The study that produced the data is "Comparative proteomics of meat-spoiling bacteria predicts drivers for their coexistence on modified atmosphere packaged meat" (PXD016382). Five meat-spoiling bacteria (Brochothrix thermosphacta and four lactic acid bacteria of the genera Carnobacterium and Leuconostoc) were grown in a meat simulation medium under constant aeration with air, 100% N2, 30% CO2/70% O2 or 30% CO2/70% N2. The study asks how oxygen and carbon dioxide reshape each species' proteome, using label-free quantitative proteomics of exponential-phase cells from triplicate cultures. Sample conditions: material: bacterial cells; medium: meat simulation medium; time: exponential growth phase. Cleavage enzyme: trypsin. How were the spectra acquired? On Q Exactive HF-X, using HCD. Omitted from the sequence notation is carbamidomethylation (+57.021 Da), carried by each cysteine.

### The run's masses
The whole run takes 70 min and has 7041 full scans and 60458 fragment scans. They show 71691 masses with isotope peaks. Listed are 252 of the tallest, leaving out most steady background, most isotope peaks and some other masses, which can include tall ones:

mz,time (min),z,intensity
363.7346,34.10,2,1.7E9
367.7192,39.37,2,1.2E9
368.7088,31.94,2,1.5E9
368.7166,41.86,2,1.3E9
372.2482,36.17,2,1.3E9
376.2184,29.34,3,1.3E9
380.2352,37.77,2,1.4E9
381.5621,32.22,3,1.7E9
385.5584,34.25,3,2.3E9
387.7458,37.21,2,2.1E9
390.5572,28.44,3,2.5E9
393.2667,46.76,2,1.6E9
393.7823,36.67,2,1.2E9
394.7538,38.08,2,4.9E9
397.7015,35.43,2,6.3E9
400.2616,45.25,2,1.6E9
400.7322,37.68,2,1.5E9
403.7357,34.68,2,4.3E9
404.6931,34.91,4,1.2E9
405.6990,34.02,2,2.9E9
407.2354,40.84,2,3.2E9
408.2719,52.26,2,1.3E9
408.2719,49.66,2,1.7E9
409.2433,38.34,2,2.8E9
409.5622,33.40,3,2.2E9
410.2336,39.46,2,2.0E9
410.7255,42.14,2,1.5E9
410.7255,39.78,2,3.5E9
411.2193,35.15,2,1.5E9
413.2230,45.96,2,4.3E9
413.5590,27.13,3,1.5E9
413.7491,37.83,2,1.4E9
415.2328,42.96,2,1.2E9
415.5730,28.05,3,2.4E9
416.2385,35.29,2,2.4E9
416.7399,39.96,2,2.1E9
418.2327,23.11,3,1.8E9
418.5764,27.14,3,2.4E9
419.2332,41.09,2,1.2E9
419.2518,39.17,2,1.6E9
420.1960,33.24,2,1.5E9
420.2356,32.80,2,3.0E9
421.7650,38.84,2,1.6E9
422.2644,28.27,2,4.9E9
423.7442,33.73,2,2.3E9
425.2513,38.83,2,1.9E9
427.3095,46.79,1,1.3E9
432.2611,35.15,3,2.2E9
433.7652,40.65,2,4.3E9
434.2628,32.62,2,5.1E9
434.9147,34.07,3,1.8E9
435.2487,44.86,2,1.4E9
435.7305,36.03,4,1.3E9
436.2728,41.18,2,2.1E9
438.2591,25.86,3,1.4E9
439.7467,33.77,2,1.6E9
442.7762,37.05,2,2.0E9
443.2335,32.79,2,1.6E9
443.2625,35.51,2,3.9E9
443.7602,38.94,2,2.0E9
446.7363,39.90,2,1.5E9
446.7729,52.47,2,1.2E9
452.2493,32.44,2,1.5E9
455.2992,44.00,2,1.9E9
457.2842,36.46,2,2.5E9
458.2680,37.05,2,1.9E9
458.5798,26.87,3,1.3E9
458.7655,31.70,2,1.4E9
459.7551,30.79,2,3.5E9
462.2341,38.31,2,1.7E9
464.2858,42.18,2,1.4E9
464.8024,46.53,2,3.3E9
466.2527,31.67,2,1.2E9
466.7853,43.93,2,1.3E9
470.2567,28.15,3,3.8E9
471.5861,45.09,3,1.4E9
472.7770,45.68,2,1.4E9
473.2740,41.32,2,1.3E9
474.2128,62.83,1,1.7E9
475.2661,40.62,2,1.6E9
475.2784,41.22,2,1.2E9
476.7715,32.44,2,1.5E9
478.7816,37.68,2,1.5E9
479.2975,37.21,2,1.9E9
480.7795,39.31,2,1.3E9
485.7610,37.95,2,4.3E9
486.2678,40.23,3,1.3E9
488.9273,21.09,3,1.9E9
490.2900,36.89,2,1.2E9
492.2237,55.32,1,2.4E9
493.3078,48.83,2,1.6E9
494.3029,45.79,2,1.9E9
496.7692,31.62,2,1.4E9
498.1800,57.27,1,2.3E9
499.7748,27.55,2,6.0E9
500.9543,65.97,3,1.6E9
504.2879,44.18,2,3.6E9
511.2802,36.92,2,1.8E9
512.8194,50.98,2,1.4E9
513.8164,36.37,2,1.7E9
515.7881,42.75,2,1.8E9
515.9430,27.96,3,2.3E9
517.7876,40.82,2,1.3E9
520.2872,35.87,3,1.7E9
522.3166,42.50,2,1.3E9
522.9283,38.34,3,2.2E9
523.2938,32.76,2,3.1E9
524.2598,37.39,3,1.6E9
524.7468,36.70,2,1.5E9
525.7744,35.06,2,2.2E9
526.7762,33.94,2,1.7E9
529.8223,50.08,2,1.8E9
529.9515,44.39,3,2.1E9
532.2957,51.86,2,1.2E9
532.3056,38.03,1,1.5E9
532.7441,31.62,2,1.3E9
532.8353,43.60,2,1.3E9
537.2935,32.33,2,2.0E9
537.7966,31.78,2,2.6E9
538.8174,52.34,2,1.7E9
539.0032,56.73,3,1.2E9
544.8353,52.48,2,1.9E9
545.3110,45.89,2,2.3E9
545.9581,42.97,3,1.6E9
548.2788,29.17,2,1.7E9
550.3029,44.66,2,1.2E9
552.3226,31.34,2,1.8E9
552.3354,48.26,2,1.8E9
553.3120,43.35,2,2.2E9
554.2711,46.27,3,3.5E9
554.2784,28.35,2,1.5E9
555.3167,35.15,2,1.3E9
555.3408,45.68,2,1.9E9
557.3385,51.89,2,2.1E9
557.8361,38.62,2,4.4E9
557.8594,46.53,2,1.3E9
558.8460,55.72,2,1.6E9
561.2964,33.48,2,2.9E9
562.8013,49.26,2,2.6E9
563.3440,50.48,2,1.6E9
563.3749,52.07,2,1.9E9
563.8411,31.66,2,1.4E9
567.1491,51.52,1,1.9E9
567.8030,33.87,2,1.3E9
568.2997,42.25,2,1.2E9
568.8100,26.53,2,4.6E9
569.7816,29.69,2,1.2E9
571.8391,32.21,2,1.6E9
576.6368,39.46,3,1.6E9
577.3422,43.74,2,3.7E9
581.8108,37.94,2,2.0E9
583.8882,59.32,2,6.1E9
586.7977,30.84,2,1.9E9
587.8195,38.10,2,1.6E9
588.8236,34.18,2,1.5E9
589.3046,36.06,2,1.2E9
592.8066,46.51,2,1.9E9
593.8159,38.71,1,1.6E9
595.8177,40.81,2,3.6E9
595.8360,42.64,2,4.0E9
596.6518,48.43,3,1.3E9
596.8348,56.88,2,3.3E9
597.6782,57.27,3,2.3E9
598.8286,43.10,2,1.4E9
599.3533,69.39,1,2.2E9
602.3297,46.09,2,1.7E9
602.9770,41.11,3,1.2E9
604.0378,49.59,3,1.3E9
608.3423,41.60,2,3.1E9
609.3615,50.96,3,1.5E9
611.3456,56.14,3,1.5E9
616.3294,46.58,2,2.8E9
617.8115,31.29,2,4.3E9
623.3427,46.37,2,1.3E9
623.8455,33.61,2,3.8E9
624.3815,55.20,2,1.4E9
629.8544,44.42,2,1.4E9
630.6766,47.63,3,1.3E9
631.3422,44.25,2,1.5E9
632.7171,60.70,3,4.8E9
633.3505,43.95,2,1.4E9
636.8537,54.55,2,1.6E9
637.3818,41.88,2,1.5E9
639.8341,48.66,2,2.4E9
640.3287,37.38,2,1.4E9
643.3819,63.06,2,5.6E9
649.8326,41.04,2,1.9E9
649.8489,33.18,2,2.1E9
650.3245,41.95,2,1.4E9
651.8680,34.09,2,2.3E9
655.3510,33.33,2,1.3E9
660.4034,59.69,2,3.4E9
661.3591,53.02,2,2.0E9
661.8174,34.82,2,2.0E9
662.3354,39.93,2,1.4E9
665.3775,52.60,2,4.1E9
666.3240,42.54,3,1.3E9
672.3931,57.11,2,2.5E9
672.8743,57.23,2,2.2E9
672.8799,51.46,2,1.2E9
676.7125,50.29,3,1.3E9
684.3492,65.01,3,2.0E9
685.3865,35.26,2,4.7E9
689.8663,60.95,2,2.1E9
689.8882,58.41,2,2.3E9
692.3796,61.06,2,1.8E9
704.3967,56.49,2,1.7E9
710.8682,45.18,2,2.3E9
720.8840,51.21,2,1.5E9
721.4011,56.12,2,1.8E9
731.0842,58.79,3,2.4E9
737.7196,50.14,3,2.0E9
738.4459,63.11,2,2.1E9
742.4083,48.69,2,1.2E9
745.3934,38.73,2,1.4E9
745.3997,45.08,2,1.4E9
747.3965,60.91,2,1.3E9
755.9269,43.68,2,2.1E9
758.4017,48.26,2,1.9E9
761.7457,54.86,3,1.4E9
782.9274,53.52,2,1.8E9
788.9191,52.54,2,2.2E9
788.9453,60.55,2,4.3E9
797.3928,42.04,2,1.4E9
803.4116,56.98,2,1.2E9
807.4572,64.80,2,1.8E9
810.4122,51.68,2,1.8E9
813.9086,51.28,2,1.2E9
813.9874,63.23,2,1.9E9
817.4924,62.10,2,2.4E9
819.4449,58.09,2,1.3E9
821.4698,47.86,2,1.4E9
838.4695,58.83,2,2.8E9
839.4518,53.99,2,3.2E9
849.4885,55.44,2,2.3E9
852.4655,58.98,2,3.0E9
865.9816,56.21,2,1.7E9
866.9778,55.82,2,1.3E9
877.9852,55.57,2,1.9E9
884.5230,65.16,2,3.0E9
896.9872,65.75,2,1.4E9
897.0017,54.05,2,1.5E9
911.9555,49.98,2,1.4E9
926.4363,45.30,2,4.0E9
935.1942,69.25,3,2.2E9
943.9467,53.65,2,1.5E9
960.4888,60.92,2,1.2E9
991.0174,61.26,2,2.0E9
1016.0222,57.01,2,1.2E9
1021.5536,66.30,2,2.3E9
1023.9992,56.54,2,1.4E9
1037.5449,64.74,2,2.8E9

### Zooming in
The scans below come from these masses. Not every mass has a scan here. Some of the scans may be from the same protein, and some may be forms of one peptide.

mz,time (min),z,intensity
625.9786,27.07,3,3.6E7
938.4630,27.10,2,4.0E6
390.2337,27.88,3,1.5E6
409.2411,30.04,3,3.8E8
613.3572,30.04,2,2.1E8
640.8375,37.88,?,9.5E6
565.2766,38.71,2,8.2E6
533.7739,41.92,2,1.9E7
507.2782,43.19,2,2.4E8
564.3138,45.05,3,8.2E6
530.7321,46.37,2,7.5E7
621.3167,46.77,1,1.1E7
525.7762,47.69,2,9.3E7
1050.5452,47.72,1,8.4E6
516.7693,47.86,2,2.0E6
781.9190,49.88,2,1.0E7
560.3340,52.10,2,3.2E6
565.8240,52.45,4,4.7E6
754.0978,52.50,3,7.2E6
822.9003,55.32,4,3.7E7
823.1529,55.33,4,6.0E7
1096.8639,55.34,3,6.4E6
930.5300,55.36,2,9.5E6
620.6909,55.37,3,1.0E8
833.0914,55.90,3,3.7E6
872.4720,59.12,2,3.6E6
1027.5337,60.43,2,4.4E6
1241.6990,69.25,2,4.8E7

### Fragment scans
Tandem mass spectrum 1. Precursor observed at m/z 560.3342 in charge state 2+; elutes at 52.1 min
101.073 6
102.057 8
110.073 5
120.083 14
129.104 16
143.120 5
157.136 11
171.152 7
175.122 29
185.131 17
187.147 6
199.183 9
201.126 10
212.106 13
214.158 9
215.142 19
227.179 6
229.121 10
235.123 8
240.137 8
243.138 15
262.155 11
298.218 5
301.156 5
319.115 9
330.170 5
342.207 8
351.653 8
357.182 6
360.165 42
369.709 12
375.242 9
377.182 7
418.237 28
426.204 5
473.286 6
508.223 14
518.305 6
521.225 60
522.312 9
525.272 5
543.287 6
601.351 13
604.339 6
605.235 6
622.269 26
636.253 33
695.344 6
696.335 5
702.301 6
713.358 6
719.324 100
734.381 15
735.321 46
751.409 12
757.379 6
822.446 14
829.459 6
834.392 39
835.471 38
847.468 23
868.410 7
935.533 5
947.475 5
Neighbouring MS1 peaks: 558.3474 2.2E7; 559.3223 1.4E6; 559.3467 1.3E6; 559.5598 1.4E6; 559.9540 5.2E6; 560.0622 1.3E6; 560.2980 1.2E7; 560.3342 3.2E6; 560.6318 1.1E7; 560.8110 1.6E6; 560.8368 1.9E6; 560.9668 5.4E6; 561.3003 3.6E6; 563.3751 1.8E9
ID: LAIAFGTDIAK
Reliability: 90%
Protein: SAM-dependent methyltransferase (CNY62_08120, A0A1D2LX68)
Ion assignments:
- 120.083: imm F
- 129.104: y1-H2O
- 157.136: a2
- 185.131: b2
- 201.126: y2-NH3
- 298.218: b3
- 604.339: y6
- 734.381: y7-NH3
- 751.409: y7
- 822.446: y8
- 935.533: y9

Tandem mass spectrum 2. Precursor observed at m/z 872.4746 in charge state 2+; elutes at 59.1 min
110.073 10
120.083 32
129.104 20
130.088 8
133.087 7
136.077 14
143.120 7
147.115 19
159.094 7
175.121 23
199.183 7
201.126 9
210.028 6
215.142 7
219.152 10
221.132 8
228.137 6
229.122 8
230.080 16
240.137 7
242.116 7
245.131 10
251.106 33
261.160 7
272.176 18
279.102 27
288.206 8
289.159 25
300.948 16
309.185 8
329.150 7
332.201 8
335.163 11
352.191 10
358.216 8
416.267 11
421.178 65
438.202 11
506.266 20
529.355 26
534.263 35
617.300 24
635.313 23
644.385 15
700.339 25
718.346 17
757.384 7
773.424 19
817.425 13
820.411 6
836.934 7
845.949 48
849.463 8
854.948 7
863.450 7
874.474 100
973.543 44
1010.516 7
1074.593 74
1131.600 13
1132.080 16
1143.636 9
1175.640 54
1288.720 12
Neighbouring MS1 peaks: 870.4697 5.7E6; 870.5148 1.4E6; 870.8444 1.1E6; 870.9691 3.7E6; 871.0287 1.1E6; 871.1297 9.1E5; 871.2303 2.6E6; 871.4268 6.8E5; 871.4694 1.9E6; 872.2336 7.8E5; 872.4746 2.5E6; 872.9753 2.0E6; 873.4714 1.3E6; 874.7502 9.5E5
ID: unassigned

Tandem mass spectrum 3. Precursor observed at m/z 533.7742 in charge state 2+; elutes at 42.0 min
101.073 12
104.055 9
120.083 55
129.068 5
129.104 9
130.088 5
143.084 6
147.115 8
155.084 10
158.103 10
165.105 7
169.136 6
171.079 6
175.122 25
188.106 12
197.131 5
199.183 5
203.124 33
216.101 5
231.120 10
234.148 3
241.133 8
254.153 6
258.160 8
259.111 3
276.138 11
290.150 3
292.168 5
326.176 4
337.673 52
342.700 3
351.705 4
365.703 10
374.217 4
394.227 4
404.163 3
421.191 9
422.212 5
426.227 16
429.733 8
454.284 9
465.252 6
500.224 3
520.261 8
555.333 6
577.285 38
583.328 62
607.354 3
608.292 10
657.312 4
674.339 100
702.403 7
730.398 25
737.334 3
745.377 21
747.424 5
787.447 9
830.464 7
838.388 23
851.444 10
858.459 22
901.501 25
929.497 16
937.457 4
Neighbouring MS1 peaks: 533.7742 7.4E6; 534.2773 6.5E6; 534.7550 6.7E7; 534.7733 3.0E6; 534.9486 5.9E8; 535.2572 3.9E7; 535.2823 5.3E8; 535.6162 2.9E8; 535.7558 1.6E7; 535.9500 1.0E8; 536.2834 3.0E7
ID: NTPM(ox)LEAFK
Reliability: 90%
Protein: Cell division protein FtsZ (ftsZ, A0A1D2K4K9)
Ion assignments:
- 104.055: imm M
- 120.083: imm F
- 129.104: y1-H2O
- 130.088: y1-NH3
- 147.115: y1
- 188.106: a2
- 216.101: b2
- 394.227: y7-CH4SO++
- 426.227: y7++
- 607.354: y5
- 787.447: y7-CH4SO
- 851.444: y7

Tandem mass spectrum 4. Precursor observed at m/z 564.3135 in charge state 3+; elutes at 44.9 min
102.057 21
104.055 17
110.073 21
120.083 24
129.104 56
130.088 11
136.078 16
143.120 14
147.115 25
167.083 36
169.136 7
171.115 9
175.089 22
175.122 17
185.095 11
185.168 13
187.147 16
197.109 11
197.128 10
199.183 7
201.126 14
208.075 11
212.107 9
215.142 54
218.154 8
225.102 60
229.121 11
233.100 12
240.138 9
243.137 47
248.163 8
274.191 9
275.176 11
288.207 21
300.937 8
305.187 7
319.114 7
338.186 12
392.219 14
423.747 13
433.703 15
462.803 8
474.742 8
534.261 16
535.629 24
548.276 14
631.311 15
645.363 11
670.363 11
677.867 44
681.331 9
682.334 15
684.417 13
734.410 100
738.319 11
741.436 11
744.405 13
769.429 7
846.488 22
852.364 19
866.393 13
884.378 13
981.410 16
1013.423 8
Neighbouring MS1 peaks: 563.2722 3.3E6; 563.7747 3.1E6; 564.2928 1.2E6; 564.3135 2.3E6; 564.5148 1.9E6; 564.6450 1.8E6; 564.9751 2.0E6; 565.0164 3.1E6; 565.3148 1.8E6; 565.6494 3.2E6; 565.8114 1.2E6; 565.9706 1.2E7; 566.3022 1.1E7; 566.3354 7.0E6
ID: KQESSALTPNFVIEK
Reliability: 60%
Lower-ranked matches: anything else (prob. 40%)
Protein: Signal peptidase I (lepB, A0A1D2KW30), if the peptide is right
Ion assignments:
- 120.083: imm F
- 130.088: y1-NH3
- 147.115: y1
- 185.095: b3-NH3++
- 240.138: b2-NH3
- 423.747: y7++
- 631.311: b6
- 846.488: y7

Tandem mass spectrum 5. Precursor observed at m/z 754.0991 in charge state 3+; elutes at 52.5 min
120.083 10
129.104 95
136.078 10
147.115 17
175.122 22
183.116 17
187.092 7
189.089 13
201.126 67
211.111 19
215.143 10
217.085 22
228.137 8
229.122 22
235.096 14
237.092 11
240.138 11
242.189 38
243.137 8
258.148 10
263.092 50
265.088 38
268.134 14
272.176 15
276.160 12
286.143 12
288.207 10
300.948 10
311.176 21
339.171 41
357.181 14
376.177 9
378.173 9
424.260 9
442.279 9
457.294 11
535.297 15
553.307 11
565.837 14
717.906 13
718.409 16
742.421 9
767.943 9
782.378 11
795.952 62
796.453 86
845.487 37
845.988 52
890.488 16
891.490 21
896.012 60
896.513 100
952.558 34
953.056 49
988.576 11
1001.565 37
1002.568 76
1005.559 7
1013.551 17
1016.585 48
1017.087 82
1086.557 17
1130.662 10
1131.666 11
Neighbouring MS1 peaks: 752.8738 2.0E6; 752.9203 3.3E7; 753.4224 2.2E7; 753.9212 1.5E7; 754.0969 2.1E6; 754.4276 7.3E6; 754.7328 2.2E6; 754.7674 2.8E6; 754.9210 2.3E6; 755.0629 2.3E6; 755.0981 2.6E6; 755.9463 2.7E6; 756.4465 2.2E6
ID: EVGALTVGVVTRPFTFEGPKR
Reliability: 90%
Protein: Cell division protein FtsZ (ftsZ, A0A1D2K4K9)
Ion assignments:
- 120.083: imm F
- 175.122: y1
- 201.126: a2
- 211.111: b2-H2O
- 228.137: int(VGA)
- 229.122: b2
- 258.148: a3
- 268.134: b3-H2O
- 286.143: b3
- 339.171: b4-H2O
- 357.181: b4
- 378.173: int(TFE)
- 457.294: y4
- 553.307: b6-H2O
- 717.906: y12++
- 718.409: y12++ isotope
- 795.952: y14++
- 796.453: y14++ isotope
- 845.487: y15++
- 845.988: y15++ isotope
- 896.012: y16++
- 896.513: y16++ isotope
- 952.558: y17++
- 953.056: y17++ isotope
- 1016.585: y19++
- 1017.087: y19++ isotope

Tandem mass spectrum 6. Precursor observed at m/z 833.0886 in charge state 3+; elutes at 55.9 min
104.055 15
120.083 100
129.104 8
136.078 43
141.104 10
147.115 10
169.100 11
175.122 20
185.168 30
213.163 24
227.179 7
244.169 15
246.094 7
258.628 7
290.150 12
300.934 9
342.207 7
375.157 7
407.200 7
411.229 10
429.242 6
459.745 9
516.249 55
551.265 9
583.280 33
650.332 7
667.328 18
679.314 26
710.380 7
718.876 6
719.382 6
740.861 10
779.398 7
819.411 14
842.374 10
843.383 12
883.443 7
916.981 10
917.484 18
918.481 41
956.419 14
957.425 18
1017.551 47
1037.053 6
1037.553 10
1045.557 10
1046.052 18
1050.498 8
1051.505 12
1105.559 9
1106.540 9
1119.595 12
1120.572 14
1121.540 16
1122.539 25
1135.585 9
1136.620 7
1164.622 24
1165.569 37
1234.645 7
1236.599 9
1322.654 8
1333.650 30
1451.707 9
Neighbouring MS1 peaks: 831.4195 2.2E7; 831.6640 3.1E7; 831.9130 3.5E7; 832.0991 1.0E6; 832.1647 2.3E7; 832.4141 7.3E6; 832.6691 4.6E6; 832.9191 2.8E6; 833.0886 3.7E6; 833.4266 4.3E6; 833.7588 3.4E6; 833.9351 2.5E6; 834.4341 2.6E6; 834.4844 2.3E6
ID: TADRFDIVVFPAPDNESAEYIK
Reliability: 90%
Protein: Signal peptidase I (lepB, A0A1D2KW30)
Ion assignments:
- 120.083: imm F
- 129.104: y1-H2O
- 136.078: imm Y
- 147.115: y1
- 459.745: b8++
- 583.280: y10++
- 667.328: y12++
- 710.380: y6
- 740.861: y13++
- 819.411: b7
- 918.481: b8
- 1017.551: b9
- 1050.498: y9-H2O
- 1136.620: a10
- 1164.622: b10
- 1236.599: y11
- 1333.650: y12

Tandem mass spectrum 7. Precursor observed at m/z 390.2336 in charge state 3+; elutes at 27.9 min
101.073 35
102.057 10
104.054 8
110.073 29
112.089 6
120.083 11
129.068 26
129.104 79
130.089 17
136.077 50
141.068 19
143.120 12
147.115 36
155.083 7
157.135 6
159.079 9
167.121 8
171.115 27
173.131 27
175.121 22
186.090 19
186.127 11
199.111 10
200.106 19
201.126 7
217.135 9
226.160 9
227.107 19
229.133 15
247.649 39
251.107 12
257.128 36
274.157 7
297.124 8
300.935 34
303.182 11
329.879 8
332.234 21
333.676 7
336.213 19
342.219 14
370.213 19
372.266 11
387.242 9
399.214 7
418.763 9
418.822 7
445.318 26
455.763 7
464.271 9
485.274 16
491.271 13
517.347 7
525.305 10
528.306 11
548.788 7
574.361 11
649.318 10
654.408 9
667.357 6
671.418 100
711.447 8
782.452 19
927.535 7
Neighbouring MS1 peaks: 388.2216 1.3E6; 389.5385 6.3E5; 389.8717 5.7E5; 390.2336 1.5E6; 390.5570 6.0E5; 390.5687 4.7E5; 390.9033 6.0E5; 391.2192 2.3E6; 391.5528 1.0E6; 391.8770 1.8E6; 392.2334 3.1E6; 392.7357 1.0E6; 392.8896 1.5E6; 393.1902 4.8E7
ID: LGAGAQPEIGKK
Reliability: 99%
Protein: Cell division protein FtsZ (ftsZ, A0A1D2K4K9)
Ion assignments:
- 101.073: imm Q
- 102.057: imm E
- 129.104: y1-H2O
- 130.089: y1-NH3
- 143.120: a2
- 147.115: y1
- 171.115: b2
- 186.090: int(GAG)
- 200.106: int(AGA)
- 257.128: int(GAQ)
- 332.234: y3
- 336.213: y6++
- 342.219: a5
- 370.213: b5
- 445.318: y4
- 455.763: y9-NH3++
- 464.271: y9++
- 491.271: y10-NH3++
- 528.306: y11++
- 574.361: y5
- 671.418: y6
- 782.452: y7-NH3
- 927.535: y9

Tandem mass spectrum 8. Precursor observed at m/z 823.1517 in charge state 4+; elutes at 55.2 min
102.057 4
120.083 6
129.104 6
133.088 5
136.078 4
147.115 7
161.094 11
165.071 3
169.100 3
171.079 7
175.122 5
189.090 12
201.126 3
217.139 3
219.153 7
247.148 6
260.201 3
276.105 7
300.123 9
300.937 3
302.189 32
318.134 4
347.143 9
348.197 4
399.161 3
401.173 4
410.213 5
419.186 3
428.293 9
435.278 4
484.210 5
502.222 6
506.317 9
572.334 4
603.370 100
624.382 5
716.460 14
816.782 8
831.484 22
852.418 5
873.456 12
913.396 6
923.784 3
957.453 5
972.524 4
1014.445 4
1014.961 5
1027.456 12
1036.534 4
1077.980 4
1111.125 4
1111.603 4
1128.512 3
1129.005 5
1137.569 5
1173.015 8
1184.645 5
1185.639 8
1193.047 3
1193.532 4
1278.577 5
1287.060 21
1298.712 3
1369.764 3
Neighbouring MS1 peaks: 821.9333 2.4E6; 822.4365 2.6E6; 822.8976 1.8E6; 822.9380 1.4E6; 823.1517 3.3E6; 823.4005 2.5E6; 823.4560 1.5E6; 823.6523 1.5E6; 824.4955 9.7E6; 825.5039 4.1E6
ID: TSETTPVNETPRHDFEADSDDLDIPAFLR picked at isotope +1
Reliability: 85%
Lower-ranked matches: anything else (prob. 15%)
Protein: Cell division protein FtsZ (ftsZ, A0A1D2K4K9)
Ion assignments:
- 102.057: imm E
- 120.083: imm F
- 161.094: a2
- 169.100: int(PA)
- 171.079: b2-H2O
- 175.122: y1
- 189.090: b2
- 300.123: b3-H2O
- 302.189: y5++
- 318.134: b3
- 401.173: b4-H2O
- 419.186: b4
- 435.278: y3
- 502.222: b5-H2O
- 506.317: y4
- 603.370: y5
- 716.460: y6
- 831.484: y7
- 923.784: y24+++
- 1173.015: b21++
- 1287.060: b23++

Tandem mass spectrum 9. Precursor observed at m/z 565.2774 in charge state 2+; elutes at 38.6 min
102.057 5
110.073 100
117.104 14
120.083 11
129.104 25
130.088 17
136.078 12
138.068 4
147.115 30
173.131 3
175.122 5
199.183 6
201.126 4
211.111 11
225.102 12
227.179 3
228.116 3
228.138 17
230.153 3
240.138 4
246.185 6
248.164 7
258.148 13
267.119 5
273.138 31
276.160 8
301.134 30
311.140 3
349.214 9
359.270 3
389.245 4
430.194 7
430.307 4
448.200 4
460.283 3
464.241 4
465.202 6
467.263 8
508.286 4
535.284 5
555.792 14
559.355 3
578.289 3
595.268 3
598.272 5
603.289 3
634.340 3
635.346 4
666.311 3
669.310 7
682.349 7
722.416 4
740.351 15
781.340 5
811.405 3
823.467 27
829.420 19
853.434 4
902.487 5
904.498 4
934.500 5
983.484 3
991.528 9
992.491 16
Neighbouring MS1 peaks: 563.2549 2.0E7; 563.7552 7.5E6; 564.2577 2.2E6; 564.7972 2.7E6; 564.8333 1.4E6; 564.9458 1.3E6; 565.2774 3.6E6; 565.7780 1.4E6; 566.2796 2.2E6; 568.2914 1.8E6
ID: HYFFADTTK
Reliability: 99%
Protein: SAM-dependent methyltransferase (CNY62_08120, A0A1D2LX68)
Ion assignments:
- 110.073: imm H
- 120.083: imm F
- 129.104: y1-H2O
- 130.088: y1-NH3
- 136.078: imm Y
- 147.115: y1
- 230.153: y2-H2O
- 248.164: y2
- 273.138: a2
- 301.134: b2
- 311.140: int(YF)
- 349.214: y3
- 430.194: b3-H2O
- 448.200: b3
- 464.241: y4
- 535.284: y5
- 595.268: b4
- 666.311: b5
- 682.349: y6
- 781.340: b6
- 811.405: y7-H2O
- 829.420: y7
- 992.491: y8

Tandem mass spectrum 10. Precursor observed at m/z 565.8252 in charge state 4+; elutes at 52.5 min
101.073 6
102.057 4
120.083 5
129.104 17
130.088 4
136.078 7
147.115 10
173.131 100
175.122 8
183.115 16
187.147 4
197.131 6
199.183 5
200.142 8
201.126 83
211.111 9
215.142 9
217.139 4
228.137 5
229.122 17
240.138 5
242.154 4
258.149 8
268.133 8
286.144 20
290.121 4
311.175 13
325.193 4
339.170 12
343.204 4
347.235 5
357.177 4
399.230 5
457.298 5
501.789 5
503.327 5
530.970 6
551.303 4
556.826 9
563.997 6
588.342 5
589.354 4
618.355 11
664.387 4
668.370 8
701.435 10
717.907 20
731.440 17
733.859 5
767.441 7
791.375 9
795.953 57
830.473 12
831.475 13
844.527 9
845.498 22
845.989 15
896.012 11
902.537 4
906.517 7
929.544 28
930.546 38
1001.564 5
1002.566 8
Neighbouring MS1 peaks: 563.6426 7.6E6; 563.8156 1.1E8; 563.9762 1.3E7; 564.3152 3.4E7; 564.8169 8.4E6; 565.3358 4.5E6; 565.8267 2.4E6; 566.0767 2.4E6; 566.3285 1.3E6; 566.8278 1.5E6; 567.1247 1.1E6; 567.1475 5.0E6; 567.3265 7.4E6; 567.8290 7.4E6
The same neutral mass as scan 5, in a different charge state and at about the same time. The peaks in common include scan 5's b2, b3, y1, y4, y12++, y14++ and y16++.
ID: EVGALTVGVVTRPFTFEGPKR
Reliability: 99%
Protein: Cell division protein FtsZ (ftsZ, A0A1D2K4K9)
Ion assignments:
- 102.057: a1
- 120.083: imm F
- 175.122: y1
- 201.126: a2
- 211.111: b2-H2O
- 228.137: int(VGA)
- 229.122: b2
- 242.154: int(GAL)
- 258.149: a3
- 268.133: b3-H2O
- 286.144: b3
- 339.170: b4-H2O
- 343.204: int(GALT)
- 457.298: y4
- 530.970: y14+++
- 563.997: y15+++
- 668.370: y11++
- 717.907: y12++
- 767.441: y13++
- 795.953: y14++
- 896.012: y16++
Another precursor seems to contribute: GDILIDGVSIK (2+, m/z 565.34): y1 147.115, y3 347.235, b4 399.230, y5 503.327, y6 618.355, y7 731.440, y8 844.527

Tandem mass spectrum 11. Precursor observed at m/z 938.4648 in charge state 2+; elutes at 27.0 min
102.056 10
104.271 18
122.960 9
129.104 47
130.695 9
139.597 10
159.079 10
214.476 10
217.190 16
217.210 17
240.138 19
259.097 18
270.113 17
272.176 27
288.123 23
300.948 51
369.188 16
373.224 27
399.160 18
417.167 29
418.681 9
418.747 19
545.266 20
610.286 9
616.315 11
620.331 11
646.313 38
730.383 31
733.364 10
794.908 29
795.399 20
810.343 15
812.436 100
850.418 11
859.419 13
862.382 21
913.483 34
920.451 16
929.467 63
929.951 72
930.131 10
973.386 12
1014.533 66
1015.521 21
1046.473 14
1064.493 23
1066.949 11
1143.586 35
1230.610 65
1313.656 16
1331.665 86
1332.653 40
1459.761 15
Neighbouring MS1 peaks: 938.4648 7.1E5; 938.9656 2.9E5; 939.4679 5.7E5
ID: GTEEKTSETTPVNETPR
Reliability: 99%
Protein: Cell division protein FtsZ (ftsZ, A0A1D2K4K9)
Ion assignments:
- 102.056: imm E
- 159.079: b2
- 259.097: int(EE)
- 270.113: b3-H2O
- 272.176: y2
- 288.123: b3
- 373.224: y3
- 399.160: b4-H2O
- 417.167: b4
- 545.266: b5
- 616.315: y5
- 646.313: b6
- 730.383: y13++
- 794.908: y14++
- 795.399: y7-NH3
- 812.436: y7
- 850.418: y15-H2O++
- 859.419: y15++
- 862.382: b8
- 913.483: y8
- 929.467: parent-H2O++
- 929.951: parent-NH3++
- 1014.533: y9
- 1046.473: b10-H2O
- 1064.493: b10
- 1143.586: y10
- 1230.610: y11
- 1313.656: y12-H2O
- 1331.665: y12
- 1459.761: y13

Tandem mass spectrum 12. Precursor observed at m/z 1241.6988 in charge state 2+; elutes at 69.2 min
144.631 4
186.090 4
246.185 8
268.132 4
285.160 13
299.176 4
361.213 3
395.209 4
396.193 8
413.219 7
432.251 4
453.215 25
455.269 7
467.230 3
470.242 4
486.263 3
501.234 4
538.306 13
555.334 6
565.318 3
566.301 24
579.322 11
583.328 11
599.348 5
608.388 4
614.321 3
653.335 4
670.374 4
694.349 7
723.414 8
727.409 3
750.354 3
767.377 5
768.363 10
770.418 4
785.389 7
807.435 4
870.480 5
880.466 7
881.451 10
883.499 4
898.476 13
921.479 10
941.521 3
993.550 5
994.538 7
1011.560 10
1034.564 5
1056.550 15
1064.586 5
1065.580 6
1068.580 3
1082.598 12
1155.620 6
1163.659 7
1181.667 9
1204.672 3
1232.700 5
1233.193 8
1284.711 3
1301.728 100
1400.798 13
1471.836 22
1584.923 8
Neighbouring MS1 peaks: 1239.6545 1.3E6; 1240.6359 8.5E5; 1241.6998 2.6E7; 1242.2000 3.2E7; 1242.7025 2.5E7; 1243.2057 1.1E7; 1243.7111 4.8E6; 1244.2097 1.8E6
ID: QGVQGISDLIAVPGLINLDFADVK
Reliability: 99%
Protein: Cell division protein FtsZ (ftsZ, A0A1D2K4K9)
Ion assignments:
- 186.090: b2
- 246.185: y2
- 268.132: b3-NH3
- 285.160: b3
- 299.176: int(QGI)
- 361.213: y3
- 395.209: b4-H2O
- 396.193: b4-NH3
- 413.219: b4
- 432.251: y4
- 453.215: b5-NH3
- 470.242: b5
- 555.334: a6
- 565.318: b6-H2O
- 566.301: b6-NH3
- 579.322: y5
- 583.328: b6
- 608.388: int(PGLINL)
- 653.335: b7-NH3
- 694.349: y6
- 727.409: y14-H2O++
- 767.377: b8-H2O
- 768.363: b8-NH3
- 785.389: b8
- 807.435: y7
- 870.480: a9
- 880.466: b9-H2O
- 881.451: b9-NH3
- 898.476: b9
- 921.479: y8
- 993.550: b10-H2O
- 994.538: b10-NH3
- 1011.560: b10
- 1034.564: y9
- 1064.586: b11-H2O
- 1065.580: b11-NH3
- 1082.598: b11
- 1163.659: b12-H2O
- 1181.667: b12
- 1204.672: y11
- 1232.700: parent-H2O++
- 1233.193: parent-NH3++
- 1284.711: y12-NH3
- 1301.728: y12
- 1400.798: y13
- 1471.836: y14
- 1584.923: y15

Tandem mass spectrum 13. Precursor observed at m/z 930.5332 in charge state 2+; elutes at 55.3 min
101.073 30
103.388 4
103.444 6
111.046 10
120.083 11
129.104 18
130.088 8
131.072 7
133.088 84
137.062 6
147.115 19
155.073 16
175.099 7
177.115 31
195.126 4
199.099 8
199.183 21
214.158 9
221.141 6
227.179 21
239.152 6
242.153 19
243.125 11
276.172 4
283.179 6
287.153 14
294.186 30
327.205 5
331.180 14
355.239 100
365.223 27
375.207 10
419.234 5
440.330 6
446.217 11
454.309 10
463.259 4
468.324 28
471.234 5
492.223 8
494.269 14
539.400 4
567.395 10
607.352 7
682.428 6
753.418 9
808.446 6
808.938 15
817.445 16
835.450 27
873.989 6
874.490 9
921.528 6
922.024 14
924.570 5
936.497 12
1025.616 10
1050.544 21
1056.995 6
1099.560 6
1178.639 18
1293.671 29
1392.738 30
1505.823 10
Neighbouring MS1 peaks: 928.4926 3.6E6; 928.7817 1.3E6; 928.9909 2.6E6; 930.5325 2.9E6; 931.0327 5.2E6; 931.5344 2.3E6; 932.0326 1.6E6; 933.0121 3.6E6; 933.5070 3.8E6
ID: LLQIVDKNTPMLEAFK
Reliability: 99%
Protein: Cell division protein FtsZ (ftsZ, A0A1D2K4K9)
Ion assignments:
- 101.073: imm Q
- 120.083: imm F
- 129.104: y1-H2O
- 130.088: y1-NH3
- 147.115: y1
- 199.183: a2
- 214.158: int(LQ-CO)
- 227.179: b2
- 242.153: int(LQ)
- 276.172: y2-H2O
- 294.186: y2
- 355.239: b3
- 365.223: y3
- 440.330: a4
- 454.309: int(LQIV)
- 468.324: b4
- 471.234: int(PMLE)
- 494.269: y4
- 539.400: a5
- 567.395: b5
- 607.352: y5
- 682.428: b6
- 753.418: y13++
- 808.446: y14-H2O++
- 808.938: y14-NH3++
- 817.445: y14++
- 835.450: y7
- 873.989: y15++
- 874.490: y15++ isotope
- 921.528: parent-H2O++
- 922.024: parent-NH3++
- 924.570: b8
- 936.497: y8
- 1025.616: b9
- 1050.544: y9
- 1178.639: y10
- 1293.671: y11
- 1392.738: y12
- 1505.823: y13

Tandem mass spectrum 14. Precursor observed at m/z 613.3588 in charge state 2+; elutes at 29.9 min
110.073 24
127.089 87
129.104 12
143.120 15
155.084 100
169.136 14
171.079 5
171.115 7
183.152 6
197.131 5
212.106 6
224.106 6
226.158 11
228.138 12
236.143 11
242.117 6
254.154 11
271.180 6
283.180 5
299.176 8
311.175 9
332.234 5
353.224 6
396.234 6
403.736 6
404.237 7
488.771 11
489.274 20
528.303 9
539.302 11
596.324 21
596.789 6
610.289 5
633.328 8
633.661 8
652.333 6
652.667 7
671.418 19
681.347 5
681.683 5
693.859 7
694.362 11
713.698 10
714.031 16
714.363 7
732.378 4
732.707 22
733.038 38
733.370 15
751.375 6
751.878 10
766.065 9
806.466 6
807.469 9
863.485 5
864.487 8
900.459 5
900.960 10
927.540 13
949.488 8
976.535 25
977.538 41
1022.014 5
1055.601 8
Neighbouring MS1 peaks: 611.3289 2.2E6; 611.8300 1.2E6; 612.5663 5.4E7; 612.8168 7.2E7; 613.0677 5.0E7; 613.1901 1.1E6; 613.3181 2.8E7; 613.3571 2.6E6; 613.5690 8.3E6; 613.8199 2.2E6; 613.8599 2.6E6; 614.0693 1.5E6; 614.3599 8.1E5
Compared with scan 7, this peptide measures about 57.02 Da heavier. Recurring here: scan 7's y3, y6, y9 and y11++. Moved by the same mass: scan 7's b2 to 228.138 (b3 here).
ID: GLGAGAQPEIGKK
Reliability: 90%
Protein: Cell division protein FtsZ (ftsZ, A0A1D2K4K9)
Ion assignments:
- 129.104: y1-H2O
- 143.120: a2
- 171.115: b2
- 228.138: b3
- 271.180: a4
- 299.176: b4
- 332.234: y3
- 528.303: y11++
- 671.418: y6
- 927.540: y9
- 1055.601: y11

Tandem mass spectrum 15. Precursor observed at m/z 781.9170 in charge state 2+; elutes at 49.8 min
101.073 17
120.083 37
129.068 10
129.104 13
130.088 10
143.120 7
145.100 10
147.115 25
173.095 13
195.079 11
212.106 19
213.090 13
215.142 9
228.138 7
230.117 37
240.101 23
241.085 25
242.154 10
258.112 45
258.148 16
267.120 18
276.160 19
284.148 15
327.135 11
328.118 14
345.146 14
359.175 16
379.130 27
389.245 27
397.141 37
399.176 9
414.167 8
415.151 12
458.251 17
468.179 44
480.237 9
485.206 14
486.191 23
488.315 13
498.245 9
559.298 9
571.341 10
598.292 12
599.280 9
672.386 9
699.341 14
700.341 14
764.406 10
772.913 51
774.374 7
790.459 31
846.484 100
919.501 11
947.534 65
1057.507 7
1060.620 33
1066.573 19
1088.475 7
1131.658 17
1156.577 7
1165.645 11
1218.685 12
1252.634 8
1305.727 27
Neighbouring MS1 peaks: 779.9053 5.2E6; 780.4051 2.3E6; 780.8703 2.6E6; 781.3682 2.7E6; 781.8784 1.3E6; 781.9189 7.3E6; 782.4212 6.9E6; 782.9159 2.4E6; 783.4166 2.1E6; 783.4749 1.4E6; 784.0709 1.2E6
ID: QESSALTPNFVIEK
Reliability: 99%
Protein: Signal peptidase I (lepB, A0A1D2KW30)
Ion assignments:
- 101.073: a1
- 120.083: imm F
- 129.104: y1-H2O
- 130.088: y1-NH3
- 147.115: y1
- 212.106: int(PN)
- 215.142: int(LT)
- 230.117: a2
- 240.101: b2-H2O
- 241.085: b2-NH3
- 258.112: b2
- 258.148: y2-H2O
- 276.160: y2
- 327.135: b3-H2O
- 328.118: b3-NH3
- 345.146: b3
- 359.175: int(PNF)
- 389.245: y3
- 414.167: b4-H2O
- 415.151: b4-NH3
- 485.206: b5-H2O
- 486.191: b5-NH3
- 488.315: y4
- 598.292: b6-H2O
- 599.280: b6-NH3
- 699.341: b7-H2O
- 772.913: parent-H2O++
- 846.484: y7
- 947.534: y8
- 1057.507: b10-H2O
- 1060.620: y9
- 1131.658: y10
- 1156.577: b11-H2O
- 1218.685: y11
- 1305.727: y12

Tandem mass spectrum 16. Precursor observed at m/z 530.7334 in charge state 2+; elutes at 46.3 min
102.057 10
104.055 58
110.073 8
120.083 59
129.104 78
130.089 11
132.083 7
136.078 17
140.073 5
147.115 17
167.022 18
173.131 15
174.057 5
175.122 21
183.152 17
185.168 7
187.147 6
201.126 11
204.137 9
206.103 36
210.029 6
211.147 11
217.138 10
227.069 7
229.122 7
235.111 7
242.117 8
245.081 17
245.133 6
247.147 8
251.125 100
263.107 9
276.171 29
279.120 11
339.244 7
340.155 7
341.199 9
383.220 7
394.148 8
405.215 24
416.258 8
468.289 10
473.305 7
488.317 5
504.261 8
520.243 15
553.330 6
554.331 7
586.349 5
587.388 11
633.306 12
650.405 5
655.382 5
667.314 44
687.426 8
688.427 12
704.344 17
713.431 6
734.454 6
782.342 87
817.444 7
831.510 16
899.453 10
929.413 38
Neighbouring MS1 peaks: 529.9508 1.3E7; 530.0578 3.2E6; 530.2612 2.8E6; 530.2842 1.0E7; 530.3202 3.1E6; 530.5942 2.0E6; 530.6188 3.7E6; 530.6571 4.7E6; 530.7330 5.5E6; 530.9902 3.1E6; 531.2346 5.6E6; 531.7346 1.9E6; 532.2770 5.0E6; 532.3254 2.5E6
ID: MFDFDETR
Reliability: 99%
Protein: Cell division protein FtsZ (ftsZ, A0A1D2K4K9)
Ion assignments:
- 102.057: imm E
- 104.055: imm M
- 120.083: imm F
- 175.122: y1
- 227.069: int(DE-H2O)
- 235.111: int(FD-CO)
- 245.081: int(DE)
- 251.125: a2
- 263.107: int(FD)
- 276.171: y2
- 279.120: b2
- 394.148: b3
- 405.215: y3
- 520.243: y4
- 667.314: y5
- 782.342: y6
- 929.413: y7

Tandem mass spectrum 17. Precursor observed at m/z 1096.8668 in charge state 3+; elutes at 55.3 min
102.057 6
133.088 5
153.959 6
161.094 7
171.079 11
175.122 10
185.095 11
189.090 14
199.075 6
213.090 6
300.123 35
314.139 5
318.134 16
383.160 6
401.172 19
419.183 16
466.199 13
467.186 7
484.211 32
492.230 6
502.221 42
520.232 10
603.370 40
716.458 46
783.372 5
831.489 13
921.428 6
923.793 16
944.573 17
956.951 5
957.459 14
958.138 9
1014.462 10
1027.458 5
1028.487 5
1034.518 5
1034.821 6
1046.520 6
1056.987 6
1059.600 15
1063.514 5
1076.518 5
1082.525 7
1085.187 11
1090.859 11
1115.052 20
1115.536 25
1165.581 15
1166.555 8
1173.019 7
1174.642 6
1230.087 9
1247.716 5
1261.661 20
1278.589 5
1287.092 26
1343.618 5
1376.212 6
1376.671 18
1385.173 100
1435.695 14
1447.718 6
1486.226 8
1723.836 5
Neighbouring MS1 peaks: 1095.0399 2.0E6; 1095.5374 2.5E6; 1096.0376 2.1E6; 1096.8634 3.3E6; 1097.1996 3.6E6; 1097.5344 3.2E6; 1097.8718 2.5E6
ID: TSETTPVNETPRHDFEADSDDLDIPAFLR
Reliability: 99%
Protein: Cell division protein FtsZ (ftsZ, A0A1D2K4K9)
Ion assignments:
- 102.057: imm E
- 161.094: a2
- 171.079: b2-H2O
- 175.122: y1
- 189.090: b2
- 300.123: b3-H2O
- 318.134: b3
- 401.172: b4-H2O
- 419.183: b4
- 502.221: b5-H2O
- 520.232: b5
- 603.370: y5
- 716.458: y6
- 783.372: b14++
- 831.489: y7
- 921.428: b16++
- 944.573: y8
- 956.951: b17++
- 1014.462: b18++
- 1059.600: y9
- 1090.859: parent-H2O+++
- 1115.052: y19++
- 1165.581: y20++
- 1173.019: b21++
- 1174.642: y10
- 1230.087: y21++
- 1261.661: y11
- 1278.589: y22-NH3++
- 1287.092: y22++
- 1343.618: b24++
- 1376.671: y12
- 1385.173: y24++
- 1435.695: y25++
- 1447.718: y13
- 1486.226: y26++
- 1723.836: y15

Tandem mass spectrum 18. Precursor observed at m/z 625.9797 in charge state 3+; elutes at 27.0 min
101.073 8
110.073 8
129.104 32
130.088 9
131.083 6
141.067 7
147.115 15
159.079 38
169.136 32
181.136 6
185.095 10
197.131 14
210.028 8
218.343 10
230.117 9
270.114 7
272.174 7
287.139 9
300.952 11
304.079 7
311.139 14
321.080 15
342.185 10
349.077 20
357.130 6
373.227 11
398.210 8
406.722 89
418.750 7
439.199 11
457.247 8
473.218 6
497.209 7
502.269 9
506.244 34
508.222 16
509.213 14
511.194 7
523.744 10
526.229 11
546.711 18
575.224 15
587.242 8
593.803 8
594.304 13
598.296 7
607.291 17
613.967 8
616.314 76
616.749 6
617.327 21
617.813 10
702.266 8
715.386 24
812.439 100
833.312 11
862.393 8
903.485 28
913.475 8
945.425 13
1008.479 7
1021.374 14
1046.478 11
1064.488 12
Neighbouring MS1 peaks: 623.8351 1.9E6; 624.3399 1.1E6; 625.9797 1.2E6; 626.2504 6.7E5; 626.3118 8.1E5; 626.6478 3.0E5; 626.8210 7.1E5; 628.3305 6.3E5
The same neutral mass as scan 11, at another charge and at about the same time. Shared peaks include scan 11's b2, b8, b10, y2, y3, y5 and y7.
ID: GTEEKTSETTPVNETPR
Reliability: 99%
Protein: Cell division protein FtsZ (ftsZ, A0A1D2K4K9)
Ion assignments:
- 131.083: a2
- 141.067: b2-H2O
- 159.079: b2
- 169.136: int(PV-CO)
- 197.131: int(PV)
- 270.114: b3-H2O
- 272.174: y2
- 373.227: y3
- 398.210: y7-NH3++
- 406.722: y7++
- 457.247: y8++
- 473.218: b9-H2O++
- 502.269: y4
- 523.744: b10-H2O++
- 616.314: y5
- 715.386: y6
- 812.439: y7
- 862.393: b8
- 945.425: b9-H2O
- 1046.478: b10-H2O
- 1064.488: b10

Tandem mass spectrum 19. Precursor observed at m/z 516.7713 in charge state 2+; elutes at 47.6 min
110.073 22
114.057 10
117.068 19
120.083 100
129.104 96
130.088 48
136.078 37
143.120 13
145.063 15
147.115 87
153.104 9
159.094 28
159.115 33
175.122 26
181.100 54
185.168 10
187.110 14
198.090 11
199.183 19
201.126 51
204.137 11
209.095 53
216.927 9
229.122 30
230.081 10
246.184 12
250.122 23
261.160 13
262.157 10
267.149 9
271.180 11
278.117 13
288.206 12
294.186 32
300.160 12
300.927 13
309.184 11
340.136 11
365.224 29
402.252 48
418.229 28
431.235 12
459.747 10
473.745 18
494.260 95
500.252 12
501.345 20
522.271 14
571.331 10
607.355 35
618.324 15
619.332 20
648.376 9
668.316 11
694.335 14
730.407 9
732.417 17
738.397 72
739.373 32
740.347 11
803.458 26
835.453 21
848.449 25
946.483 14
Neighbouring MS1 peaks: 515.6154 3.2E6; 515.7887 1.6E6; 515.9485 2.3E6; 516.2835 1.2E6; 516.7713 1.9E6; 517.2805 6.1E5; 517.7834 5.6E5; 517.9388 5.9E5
Relative to scan 13, this peptide measures about 827.52 Da lighter. Shared peaks include scan 13's y1, y2, y3, y5 and y7. Moved by the same mass: scan 13's b9 to 198.090 (b2 here).
ID: NT(-h2o)PMLEAFK
Reliability: 90%
Protein: Cell division protein FtsZ (ftsZ, A0A1D2K4K9)
Ion assignments:
- 120.083: imm F
- 129.104: y1-H2O
- 130.088: y1-NH3
- 147.115: y1
- 198.090: b2
- 267.149: a3
- 278.117: b3-NH3
- 294.186: y2
- 365.224: y3
- 418.229: y7++
- 459.747: y8++
- 607.355: y5
- 668.316: b6
- 738.397: y6
- 835.453: y7

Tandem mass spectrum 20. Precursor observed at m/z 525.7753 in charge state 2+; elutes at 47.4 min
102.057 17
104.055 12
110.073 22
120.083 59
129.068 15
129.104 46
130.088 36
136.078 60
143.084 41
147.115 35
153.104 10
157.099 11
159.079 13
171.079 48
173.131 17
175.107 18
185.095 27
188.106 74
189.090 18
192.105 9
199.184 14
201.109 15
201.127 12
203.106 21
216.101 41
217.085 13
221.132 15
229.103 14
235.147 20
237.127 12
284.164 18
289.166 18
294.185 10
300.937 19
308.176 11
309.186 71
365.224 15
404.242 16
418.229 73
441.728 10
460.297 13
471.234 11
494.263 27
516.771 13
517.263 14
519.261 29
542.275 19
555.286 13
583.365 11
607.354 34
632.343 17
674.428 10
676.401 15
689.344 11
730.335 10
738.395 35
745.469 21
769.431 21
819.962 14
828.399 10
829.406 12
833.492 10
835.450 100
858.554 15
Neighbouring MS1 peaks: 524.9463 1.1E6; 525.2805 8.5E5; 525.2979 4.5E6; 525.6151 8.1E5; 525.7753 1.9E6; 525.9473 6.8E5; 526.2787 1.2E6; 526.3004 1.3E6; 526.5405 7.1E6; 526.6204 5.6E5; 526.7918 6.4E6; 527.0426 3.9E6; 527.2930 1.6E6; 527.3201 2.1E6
Relative to scan 3, this peptide measures about 16.00 Da lighter. The peaks in common include scan 3's b2, y1 and y5. Moved by the same mass, divided by the ion's charge: that scan's y7 to 835.450, y7++ to 418.229.
ID: NTPMLEAFK
Reliability: 99%
Protein: Cell division protein FtsZ (ftsZ, A0A1D2K4K9)
Ion assignments:
- 102.057: imm E
- 104.055: imm M
- 120.083: imm F
- 129.104: y1-H2O
- 130.088: y1-NH3
- 147.115: y1
- 188.106: a2
- 216.101: b2
- 294.185: y2
- 365.224: y3
- 418.229: y7++
- 471.234: int(PMLE)
- 516.771: parent-H2O++
- 517.263: parent-NH3++
- 542.275: int(PMLEA)
- 607.354: y5
- 689.344: int(PMLEAF)
- 738.395: y6
- 835.450: y7
Another precursor seems to contribute: TTVYTGEDALGHLATIANKK (4+, m/z 526.54): b2 203.106, y4 460.297, y6 674.428, y7 745.469, y8 858.554

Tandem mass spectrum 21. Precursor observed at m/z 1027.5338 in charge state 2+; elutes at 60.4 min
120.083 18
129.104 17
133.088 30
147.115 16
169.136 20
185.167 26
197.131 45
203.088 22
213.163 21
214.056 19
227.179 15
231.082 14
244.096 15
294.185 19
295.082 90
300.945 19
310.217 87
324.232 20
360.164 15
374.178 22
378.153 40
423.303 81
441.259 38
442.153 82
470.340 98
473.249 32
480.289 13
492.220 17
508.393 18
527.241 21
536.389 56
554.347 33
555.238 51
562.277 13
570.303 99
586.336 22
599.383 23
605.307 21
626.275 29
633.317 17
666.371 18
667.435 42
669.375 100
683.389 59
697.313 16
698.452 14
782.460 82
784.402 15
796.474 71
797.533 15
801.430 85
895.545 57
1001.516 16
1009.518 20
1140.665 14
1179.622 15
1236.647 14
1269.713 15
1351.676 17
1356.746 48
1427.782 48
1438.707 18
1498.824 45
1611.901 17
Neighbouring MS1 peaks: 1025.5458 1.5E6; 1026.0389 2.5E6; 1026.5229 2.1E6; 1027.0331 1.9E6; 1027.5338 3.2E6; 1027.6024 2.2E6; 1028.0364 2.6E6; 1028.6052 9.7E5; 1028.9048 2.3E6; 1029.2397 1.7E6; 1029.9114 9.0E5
ID: none found

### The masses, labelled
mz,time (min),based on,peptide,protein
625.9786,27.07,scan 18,GTEEKTSETTPVNETPR,ftsZ
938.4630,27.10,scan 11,GTEEKTSETTPVNETPR,ftsZ
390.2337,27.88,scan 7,LGAGAQPEIGKK,ftsZ
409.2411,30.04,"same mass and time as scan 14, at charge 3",GLGAGAQPEIGKK,ftsZ
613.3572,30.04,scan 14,GLGAGAQPEIGKK,ftsZ
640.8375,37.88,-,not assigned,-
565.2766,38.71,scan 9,HYFFADTTK,SAM-dependent methyltransferase (A0A1D2LX68)
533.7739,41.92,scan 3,NTPM(ox)LEAFK,ftsZ
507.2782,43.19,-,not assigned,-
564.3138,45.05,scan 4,KQESSALTPNFVIEK (uncertain),"lepB, if the peptide is right"
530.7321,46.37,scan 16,MFDFDETR,ftsZ
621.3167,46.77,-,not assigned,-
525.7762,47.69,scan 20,NTPMLEAFK,ftsZ
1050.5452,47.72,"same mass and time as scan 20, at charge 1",NTPMLEAFK,ftsZ
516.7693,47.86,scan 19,NT(-h2o)PMLEAFK,ftsZ
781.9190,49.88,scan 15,QESSALTPNFVIEK,lepB
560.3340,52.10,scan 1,LAIAFGTDIAK,SAM-dependent methyltransferase (A0A1D2LX68)
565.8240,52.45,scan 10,EVGALTVGVVTRPFTFEGPKR,ftsZ
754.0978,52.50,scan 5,EVGALTVGVVTRPFTFEGPKR,ftsZ
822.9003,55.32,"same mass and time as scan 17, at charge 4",TSETTPVNETPRHDFEADSDDLDIPAFLR,ftsZ
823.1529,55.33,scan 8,TSETTPVNETPRHDFEADSDDLDIPAFLR picked at isotope +1,ftsZ
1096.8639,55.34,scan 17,TSETTPVNETPRHDFEADSDDLDIPAFLR,ftsZ
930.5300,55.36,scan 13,LLQIVDKNTPMLEAFK,ftsZ
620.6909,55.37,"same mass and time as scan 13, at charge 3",LLQIVDKNTPMLEAFK,ftsZ
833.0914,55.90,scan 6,TADRFDIVVFPAPDNESAEYIK,lepB
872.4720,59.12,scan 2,not assigned,-
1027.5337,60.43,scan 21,not assigned,-
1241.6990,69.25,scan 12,QGVQGISDLIAVPGLINLDFADVK,ftsZ

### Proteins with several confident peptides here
- Scans 1 and 9: 2 peptides of SAM-dependent methyltransferase (CNY62_08120, A0A1D2LX68). These scans cover residues 122-132 and 202-210 of its 285 residues.
- Scans 3, 5, 7, 8, 10, 11, 12, 13, 14, 16, 17, 18, 19 and 20: 9 peptides of Cell division protein FtsZ (ftsZ, A0A1D2K4K9). These scans cover residues 1-8, 68-80, 123-143, 169-184, 192-215 and 337-370 of its 376 residues.
- Scans 6 and 15: 2 peptides of Signal peptidase I (lepB, A0A1D2KW30). These scans cover residues 57-78 and 113-126 of its 168 residues. Scan 4 may belong here too.